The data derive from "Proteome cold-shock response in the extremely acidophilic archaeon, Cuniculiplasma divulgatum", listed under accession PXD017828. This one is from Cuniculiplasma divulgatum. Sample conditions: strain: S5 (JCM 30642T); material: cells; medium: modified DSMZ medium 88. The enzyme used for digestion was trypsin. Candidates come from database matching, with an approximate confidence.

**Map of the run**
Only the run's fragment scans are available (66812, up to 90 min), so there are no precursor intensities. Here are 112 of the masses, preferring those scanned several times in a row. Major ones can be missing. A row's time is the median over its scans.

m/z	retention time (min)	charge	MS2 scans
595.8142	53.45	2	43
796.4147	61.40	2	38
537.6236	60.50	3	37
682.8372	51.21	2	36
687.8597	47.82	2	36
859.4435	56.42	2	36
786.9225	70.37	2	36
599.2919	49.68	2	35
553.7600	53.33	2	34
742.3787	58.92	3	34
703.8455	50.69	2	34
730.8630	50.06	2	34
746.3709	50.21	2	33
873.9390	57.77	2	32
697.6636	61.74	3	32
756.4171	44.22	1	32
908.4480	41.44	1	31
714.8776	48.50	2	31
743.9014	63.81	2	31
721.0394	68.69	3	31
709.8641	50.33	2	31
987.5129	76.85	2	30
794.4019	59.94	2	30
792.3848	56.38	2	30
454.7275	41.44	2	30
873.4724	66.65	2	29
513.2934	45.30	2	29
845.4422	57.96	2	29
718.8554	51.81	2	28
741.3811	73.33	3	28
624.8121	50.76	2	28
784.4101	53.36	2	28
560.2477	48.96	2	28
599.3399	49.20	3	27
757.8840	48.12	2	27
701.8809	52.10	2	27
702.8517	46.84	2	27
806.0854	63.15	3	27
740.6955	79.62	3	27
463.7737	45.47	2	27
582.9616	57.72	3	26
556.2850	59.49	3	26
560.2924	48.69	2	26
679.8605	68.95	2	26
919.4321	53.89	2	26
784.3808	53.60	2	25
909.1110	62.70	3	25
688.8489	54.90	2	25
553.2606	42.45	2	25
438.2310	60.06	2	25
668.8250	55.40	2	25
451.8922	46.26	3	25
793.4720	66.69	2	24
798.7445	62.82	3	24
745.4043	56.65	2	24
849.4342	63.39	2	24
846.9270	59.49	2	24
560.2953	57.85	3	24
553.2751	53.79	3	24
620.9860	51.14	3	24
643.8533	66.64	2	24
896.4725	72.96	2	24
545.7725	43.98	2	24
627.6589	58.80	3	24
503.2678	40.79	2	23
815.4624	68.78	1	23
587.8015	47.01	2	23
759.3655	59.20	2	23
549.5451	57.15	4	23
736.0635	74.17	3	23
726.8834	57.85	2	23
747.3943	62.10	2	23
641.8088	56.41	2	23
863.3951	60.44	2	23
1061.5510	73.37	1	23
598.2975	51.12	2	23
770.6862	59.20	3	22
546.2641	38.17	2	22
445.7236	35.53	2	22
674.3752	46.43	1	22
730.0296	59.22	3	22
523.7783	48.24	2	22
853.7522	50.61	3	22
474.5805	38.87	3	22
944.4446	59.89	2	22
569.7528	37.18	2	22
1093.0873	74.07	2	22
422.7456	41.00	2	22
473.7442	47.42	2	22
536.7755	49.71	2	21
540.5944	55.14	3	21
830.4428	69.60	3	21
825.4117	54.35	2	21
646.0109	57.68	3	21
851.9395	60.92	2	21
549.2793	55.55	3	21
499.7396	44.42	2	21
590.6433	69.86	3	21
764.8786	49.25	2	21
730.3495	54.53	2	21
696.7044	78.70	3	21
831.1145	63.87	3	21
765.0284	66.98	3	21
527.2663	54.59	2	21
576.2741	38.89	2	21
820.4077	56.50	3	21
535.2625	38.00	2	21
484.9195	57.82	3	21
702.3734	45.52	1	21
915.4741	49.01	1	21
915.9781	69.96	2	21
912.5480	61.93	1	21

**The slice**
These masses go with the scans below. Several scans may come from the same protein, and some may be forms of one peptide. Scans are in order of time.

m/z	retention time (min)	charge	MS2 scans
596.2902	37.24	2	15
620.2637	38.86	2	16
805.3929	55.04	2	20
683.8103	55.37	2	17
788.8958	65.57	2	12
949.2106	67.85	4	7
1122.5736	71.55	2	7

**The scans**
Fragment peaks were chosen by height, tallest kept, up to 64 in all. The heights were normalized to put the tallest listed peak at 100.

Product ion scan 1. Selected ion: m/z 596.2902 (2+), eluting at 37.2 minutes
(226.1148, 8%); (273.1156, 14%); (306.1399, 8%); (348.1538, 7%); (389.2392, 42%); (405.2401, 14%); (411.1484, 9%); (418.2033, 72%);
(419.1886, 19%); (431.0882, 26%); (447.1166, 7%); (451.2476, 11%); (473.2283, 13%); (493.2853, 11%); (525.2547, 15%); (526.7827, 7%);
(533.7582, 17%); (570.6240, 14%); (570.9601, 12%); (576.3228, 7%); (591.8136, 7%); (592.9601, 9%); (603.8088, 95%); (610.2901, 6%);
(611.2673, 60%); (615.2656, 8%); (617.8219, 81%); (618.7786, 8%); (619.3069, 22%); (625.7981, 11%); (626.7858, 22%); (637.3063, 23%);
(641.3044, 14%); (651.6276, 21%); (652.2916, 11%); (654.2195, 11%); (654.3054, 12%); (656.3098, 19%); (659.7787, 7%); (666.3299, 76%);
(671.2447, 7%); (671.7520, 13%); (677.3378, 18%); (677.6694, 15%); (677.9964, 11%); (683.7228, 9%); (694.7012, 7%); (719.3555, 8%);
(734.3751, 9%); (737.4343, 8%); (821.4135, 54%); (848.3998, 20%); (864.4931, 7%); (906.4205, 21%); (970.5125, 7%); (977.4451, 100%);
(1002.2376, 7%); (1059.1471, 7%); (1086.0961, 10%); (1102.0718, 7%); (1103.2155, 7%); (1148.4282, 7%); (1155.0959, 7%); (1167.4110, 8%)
Proposed peptide: TIEENSEELK (confidence 90%)
Source protein: Asparagine--tRNA ligase (CPM_0830, A0A1R4A6S4)
Peaks accounted for:
ion	m/z
y8+	977.45
y3+	389.24
y7+	848.40
b4+	473.23
y6+	719.36

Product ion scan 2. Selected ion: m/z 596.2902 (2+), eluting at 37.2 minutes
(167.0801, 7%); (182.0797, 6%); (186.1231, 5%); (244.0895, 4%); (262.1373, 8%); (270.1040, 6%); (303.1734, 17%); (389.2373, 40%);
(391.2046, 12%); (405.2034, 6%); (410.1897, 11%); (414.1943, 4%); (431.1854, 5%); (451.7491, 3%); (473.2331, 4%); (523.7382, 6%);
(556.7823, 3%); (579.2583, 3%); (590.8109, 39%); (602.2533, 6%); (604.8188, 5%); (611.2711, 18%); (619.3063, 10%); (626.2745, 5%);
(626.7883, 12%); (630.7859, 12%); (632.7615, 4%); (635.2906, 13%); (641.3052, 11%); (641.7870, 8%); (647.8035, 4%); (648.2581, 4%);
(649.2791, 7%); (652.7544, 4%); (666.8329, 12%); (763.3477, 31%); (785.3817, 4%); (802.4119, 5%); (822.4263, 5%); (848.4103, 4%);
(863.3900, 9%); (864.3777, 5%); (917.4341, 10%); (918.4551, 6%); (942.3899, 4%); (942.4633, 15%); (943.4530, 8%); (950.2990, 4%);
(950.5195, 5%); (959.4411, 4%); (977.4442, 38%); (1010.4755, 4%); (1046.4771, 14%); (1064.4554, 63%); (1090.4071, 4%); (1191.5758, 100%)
Same precursor as scan 1 and at about the same time. The peaks in common include that scan's b4+, y3+, y7+ and y8+.
Proposed peptide: TIEENSEELK (confidence 90%)
Source protein: Asparagine--tRNA ligase (CPM_0830, A0A1R4A6S4)
Peaks accounted for:
ion	m/z
prec+	1191.58
y3+	389.24
y8+	977.44
y8-H2O+	959.44
y7+	848.41
b4+	473.23

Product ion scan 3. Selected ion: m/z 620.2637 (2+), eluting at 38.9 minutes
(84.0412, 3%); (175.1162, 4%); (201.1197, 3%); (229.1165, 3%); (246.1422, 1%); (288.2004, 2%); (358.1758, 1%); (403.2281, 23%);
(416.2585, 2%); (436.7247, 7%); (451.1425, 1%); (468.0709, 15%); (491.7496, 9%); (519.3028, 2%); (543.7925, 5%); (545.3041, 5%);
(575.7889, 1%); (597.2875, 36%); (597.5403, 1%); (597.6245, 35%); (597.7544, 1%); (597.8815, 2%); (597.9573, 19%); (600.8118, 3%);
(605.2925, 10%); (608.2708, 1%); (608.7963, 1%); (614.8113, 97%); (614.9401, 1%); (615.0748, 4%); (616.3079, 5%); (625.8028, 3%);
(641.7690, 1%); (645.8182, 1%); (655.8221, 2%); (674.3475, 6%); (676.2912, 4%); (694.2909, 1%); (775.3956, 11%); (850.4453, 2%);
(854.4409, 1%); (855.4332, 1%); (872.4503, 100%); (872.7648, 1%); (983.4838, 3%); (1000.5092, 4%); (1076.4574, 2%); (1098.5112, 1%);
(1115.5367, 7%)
Proposed peptide: YGDDLGADEER (confidence 90%)
Source protein: Asparagine--tRNA ligase (CPM_0830, A0A1R4A6S4)
Peaks accounted for:
ion	m/z
y6+	676.29
y1+	175.12
y10+	1076.46
b4+	451.14

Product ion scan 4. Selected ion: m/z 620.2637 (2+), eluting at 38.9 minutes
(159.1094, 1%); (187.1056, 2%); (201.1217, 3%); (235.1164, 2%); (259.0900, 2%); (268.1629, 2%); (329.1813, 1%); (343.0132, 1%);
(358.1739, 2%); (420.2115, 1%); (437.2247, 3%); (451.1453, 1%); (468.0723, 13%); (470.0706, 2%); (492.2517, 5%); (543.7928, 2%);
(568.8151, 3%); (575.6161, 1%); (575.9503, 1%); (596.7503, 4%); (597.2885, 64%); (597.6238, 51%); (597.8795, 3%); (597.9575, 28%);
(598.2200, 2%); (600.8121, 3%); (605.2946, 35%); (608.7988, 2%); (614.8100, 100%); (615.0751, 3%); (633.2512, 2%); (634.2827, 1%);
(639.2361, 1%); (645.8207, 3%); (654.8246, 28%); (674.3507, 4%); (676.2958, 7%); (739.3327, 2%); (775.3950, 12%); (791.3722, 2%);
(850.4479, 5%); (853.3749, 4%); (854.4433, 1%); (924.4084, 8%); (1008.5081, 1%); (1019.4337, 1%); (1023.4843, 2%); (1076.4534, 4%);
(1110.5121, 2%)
The same precursor as scan 3 and at about the same time. Recurring here: that scan's b4+, y6+ and y10+.
Proposed peptide: YGDDLGADEER (confidence 90%)
Source protein: Asparagine--tRNA ligase (CPM_0830, A0A1R4A6S4)
Peaks accounted for:
ion	m/z
y6+	676.30
y10+	1076.45
y9+	1019.43
b4+	451.15

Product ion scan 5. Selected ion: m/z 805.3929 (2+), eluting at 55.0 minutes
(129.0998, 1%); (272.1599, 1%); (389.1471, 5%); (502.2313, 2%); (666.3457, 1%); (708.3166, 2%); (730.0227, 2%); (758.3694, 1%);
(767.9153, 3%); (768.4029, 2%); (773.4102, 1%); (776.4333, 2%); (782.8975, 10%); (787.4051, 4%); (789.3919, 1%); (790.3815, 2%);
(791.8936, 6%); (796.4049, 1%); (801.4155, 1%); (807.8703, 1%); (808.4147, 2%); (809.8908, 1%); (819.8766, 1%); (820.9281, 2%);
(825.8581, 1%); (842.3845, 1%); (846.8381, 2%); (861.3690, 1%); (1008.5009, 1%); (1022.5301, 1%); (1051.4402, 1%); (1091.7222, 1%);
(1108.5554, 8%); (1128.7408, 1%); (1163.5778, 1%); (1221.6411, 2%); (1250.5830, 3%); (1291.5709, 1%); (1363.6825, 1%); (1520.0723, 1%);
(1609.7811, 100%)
Proposed peptide: MEQISSILNDSSTGK (confidence 90%)
Source protein: Asparagine--tRNA ligase (CPM_0830, A0A1R4A6S4)
Peaks accounted for:
ion	m/z
prec+	1609.78
y11+	1108.56
b3+	389.15
y12+	1221.64
y7+	708.32
b4+	502.23
y13-H2O++	666.35
b7+	789.39

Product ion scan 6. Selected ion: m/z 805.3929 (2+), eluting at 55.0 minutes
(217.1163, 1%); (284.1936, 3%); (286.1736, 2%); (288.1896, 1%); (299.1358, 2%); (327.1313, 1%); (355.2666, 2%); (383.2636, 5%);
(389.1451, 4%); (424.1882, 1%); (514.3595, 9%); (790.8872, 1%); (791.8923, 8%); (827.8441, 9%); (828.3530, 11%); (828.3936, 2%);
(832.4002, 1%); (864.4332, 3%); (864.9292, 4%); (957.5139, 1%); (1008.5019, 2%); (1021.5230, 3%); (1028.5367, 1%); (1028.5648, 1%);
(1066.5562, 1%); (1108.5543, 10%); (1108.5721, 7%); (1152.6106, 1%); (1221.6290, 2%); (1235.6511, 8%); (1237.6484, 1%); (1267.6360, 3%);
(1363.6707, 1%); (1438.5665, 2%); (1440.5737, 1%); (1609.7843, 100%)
Same precursor as scan 5 and at about the same time. Shared peaks include scan 5's b3+, y11+ and y12+.
Proposed peptide: MEQISSILNDSSTGK (confidence 60%)
Source protein: Asparagine--tRNA ligase (CPM_0830, A0A1R4A6S4), if the peptide is right
Peaks accounted for:
ion	m/z
prec+	1609.78
y11+	1108.55
b3+	389.15
y10+	1021.52
y12+	1221.63

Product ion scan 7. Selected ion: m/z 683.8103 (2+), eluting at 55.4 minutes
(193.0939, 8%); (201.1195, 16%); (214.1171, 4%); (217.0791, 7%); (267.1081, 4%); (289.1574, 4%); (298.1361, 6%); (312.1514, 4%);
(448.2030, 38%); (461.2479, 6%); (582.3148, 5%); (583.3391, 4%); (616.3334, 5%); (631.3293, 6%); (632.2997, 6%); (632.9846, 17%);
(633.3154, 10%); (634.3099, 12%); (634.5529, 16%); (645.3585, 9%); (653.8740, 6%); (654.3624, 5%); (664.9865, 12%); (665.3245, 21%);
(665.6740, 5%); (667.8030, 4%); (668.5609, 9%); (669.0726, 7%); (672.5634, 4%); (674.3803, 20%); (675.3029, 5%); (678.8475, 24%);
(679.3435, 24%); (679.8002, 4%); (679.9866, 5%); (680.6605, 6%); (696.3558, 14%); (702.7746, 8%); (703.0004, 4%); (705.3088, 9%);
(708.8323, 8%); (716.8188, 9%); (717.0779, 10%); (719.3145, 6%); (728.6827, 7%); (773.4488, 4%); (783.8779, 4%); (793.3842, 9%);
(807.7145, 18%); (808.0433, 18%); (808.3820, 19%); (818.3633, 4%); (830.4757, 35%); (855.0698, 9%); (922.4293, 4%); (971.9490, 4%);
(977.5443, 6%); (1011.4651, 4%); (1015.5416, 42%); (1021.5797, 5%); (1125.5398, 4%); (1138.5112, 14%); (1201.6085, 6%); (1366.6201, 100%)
Proposed peptide: DISEEFELDNR (confidence 90%)
Source protein: Asparagine--tRNA ligase (CPM_0830, A0A1R4A6S4)
Peaks accounted for:
ion	m/z
prec+	1366.62
a2+	201.12
y9+	1138.51
y6+	793.38
b3-H2O+	298.14
prec-NH3++	675.30
y7+	922.43
y2+	289.16

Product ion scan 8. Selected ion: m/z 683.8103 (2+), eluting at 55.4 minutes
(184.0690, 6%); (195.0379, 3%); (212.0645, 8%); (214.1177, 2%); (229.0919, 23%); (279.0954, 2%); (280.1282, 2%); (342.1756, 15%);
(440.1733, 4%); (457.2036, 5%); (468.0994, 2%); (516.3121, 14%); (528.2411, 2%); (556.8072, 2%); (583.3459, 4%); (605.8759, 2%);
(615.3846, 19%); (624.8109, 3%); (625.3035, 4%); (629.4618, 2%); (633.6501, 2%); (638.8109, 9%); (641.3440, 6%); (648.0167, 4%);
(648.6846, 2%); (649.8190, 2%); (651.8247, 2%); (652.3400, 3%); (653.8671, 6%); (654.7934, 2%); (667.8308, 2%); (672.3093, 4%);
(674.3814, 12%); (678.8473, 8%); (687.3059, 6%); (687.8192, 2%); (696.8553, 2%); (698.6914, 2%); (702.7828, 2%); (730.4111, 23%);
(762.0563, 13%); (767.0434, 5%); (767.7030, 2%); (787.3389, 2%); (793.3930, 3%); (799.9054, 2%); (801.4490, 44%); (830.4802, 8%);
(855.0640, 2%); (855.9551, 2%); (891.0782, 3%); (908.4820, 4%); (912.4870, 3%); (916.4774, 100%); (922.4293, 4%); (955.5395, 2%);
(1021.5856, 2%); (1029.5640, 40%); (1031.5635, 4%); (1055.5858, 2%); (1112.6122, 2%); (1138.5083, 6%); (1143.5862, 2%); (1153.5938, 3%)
Same precursor as scan 7 and at about the same time. Shared peaks include scan 7's y6+, y7+ and y9+.
Proposed peptide: DISEEFELDNR (confidence 90%)
Source protein: Asparagine--tRNA ligase (CPM_0830, A0A1R4A6S4)
Peaks accounted for:
ion	m/z
y9+	1138.51
y7+	922.43
y6+	793.39

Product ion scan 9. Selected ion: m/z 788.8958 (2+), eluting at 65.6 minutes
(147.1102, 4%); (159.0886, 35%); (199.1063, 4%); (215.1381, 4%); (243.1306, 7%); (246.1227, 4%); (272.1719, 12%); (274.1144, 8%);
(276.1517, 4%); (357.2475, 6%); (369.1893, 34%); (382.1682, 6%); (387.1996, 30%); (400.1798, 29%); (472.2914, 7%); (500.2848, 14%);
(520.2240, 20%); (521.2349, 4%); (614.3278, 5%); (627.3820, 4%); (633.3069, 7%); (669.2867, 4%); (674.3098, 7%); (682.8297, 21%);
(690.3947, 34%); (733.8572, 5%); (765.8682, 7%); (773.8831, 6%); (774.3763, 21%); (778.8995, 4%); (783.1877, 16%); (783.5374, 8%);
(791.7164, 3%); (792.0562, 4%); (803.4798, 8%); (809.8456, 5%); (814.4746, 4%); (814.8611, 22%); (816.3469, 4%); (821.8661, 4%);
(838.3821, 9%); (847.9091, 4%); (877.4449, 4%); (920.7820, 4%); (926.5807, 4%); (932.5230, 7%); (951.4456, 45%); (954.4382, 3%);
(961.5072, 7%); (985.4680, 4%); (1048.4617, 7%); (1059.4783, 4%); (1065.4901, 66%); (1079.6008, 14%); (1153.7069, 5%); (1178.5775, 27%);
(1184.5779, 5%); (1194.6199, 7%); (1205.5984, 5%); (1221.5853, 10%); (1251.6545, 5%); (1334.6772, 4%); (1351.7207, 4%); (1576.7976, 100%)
Proposed peptide: ELIEMSESLGMPLK (confidence 90%)
Source protein: Asparagine--tRNA ligase (CPM_0830, A0A1R4A6S4)
Peaks accounted for:
ion	m/z
prec+	1576.80
y11+	1221.59
b2+	243.13
y9+	961.51
y3+	357.25
y12+	1334.68
y1+	147.11
a2+	215.14

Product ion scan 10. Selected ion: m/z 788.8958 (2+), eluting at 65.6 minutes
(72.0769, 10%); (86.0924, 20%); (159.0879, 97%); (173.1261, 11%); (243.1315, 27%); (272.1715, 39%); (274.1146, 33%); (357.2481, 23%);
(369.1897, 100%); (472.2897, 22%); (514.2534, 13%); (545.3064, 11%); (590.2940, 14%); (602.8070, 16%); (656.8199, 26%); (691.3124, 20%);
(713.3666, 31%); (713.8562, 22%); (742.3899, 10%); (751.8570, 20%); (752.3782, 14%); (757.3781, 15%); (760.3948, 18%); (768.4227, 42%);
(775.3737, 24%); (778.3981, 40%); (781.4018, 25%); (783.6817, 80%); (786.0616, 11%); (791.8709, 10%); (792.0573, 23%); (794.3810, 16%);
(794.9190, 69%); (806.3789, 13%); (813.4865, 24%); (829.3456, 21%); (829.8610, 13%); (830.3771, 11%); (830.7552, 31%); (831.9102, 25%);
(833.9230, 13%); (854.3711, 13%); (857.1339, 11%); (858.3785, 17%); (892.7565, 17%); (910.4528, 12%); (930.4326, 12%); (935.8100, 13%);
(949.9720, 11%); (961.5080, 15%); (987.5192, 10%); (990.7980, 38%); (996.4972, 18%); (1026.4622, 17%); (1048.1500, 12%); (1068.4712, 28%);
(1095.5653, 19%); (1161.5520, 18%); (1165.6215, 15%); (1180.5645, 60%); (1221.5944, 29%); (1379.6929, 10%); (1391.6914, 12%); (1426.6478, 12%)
The same precursor as scan 9 and at about the same time. Shared peaks include scan 9's b2+, y3+, y9+ and y11+.
Proposed peptide: ELIEMSESLGMPLK (confidence 90%)
Source protein: Asparagine--tRNA ligase (CPM_0830, A0A1R4A6S4)
Peaks accounted for:
ion	m/z
y11+	1221.59
b2+	243.13
y3+	357.25
y9+	961.51
y5+	545.31

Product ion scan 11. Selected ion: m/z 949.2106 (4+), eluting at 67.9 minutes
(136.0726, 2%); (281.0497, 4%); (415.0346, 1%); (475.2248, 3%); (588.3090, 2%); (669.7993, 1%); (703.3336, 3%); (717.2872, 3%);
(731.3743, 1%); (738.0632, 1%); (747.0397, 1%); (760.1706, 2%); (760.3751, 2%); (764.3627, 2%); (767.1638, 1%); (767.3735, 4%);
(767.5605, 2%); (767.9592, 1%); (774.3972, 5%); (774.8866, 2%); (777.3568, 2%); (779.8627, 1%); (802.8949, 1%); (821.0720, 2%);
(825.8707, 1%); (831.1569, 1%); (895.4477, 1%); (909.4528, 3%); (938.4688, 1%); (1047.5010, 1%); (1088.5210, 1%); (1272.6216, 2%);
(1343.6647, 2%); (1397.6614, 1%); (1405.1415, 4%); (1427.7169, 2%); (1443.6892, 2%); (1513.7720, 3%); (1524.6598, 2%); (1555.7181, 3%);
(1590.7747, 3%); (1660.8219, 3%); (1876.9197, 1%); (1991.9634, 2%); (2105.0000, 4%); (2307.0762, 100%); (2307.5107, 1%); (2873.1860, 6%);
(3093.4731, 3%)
Proposed peptide: TFYHQPNPAKPDEILC(cam)HDLLAPEGYGEILGGGER (confidence 60%)
Source protein: Asparagine--tRNA ligase (CPM_0830, A0A1R4A6S4), if the peptide is right
Peaks accounted for:
ion	m/z
y5+	475.22
b27+	3093.47
y6+	588.31
b21+++	821.07

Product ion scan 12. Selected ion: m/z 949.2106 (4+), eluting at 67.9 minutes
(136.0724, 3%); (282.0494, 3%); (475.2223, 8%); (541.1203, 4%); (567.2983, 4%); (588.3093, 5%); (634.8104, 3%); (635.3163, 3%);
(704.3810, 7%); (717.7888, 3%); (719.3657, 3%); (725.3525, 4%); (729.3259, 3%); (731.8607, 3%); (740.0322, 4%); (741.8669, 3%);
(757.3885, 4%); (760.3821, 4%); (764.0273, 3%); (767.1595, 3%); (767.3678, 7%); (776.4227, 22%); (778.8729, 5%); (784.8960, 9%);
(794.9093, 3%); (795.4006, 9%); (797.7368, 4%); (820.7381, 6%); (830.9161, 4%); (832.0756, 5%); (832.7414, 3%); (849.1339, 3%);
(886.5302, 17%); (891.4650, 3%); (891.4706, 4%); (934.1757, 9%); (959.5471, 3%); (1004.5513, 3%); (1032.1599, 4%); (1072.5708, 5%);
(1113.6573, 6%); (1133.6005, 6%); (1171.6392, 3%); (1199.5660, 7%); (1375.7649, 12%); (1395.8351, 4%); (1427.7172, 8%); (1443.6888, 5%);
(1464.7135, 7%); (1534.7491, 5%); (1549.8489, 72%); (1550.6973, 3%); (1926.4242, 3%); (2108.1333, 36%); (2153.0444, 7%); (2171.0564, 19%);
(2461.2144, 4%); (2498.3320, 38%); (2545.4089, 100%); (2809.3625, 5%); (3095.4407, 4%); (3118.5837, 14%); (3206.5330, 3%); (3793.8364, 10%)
Proposed peptide: TFYHQPNPAKPDEILC(cam)HDLLAPEGYGEILGGGER (confidence 60%)
Source protein: Asparagine--tRNA ligase (CPM_0830, A0A1R4A6S4), if the peptide is right
Peaks accounted for:
ion	m/z
prec+	3793.84
y5+	475.22
y22++	1199.57
y6+	588.31
y26+	2809.36
b21+	2461.21
b28+	3206.53
y20+++	719.37

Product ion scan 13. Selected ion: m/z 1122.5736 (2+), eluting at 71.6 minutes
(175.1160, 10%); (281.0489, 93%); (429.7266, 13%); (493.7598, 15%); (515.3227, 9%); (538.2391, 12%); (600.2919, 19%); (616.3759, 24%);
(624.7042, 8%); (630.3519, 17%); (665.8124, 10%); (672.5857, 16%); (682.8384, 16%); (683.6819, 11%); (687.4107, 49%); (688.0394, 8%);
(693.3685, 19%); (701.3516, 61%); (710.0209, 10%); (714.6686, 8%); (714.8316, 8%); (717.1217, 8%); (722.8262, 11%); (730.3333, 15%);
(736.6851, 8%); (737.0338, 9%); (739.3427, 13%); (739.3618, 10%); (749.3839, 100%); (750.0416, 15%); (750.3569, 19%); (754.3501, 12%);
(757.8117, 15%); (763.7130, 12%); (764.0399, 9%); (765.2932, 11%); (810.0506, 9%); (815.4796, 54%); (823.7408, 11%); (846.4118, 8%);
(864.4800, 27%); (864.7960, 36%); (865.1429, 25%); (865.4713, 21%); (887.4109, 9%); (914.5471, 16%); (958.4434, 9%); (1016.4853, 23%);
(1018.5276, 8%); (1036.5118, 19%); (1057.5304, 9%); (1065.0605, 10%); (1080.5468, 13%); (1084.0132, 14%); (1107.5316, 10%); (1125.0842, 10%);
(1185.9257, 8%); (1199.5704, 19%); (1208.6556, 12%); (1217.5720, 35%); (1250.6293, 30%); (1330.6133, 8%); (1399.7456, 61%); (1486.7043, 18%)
Proposed peptide: GGNDPNTGLPIYMVQATNIIR (confidence 90%)
Source protein: Uncharacterized protein (CPM_0629, A0A1N5TQB3)
Peaks accounted for:
ion	m/z
y7+	815.48
y6+	687.41
y5+	616.38
b12+	1199.57
b11+	1036.51
y8+	914.55
y10+	1208.66
y1+	175.12
y4+	515.32
b13+	1330.61

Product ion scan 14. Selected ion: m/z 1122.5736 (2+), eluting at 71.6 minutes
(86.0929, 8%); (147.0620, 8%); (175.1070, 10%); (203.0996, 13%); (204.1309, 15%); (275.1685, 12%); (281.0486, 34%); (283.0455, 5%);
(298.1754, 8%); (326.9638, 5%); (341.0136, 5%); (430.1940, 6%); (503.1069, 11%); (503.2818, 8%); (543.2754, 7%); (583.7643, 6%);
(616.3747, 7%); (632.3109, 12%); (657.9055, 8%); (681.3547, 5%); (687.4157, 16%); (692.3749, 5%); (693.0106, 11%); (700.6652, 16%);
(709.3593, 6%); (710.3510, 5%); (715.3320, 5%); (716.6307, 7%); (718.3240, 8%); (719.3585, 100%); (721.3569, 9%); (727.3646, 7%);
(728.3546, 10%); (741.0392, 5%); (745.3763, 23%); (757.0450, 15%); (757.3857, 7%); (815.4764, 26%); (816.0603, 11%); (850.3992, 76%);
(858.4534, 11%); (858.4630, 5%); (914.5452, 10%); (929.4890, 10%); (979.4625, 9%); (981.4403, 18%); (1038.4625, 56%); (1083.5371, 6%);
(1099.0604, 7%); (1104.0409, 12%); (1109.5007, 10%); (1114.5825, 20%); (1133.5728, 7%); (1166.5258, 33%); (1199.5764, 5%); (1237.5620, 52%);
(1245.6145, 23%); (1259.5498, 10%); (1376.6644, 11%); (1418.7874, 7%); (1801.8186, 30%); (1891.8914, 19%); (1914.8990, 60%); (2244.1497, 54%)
Same precursor as scan 13 and at about the same time. Shared peaks include that scan's b12+, y5+, y6+, y7+ and y8+.
Proposed peptide: GGNDPNTGLPIYMVQATNIIR (confidence 90%)
Source protein: Uncharacterized protein (CPM_0629, A0A1N5TQB3)
Peaks accounted for:
ion	m/z
prec+	2244.15
y7+	815.48
y6+	687.42
y8+	914.55
y5+	616.37
y12+	1418.79
b12+	1199.58

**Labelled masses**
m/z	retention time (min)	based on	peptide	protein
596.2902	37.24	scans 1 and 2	TIEENSEELK	Asparagine--tRNA ligase (A0A1R4A6S4)
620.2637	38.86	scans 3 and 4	YGDDLGADEER	Asparagine--tRNA ligase (A0A1R4A6S4)
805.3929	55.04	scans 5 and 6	MEQISSILNDSSTGK	Asparagine--tRNA ligase (A0A1R4A6S4)
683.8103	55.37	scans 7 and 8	DISEEFELDNR	Asparagine--tRNA ligase (A0A1R4A6S4)
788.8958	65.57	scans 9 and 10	ELIEMSESLGMPLK	Asparagine--tRNA ligase (A0A1R4A6S4)
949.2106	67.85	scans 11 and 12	TFYHQPNPAKPDEILC(cam)HDLLAPEGYGEILGGGER (uncertain)	Asparagine--tRNA ligase (A0A1R4A6S4), if the peptide is right
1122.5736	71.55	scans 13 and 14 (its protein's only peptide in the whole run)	GGNDPNTGLPIYMVQATNIIR	Uncharacterized protein (A0A1N5TQB3) (rests on one peptide)

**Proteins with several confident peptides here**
- Scans 1, 2, 3, 4, 5, 7, 8, 9 and 10: 5 peptides of Asparagine--tRNA ligase (CPM_0830, A0A1R4A6S4). These scans cover residues 1-15, 107-117, 249-258 and 281-305 of its 429 residues. Scans 6, 11 and 12 may belong here too.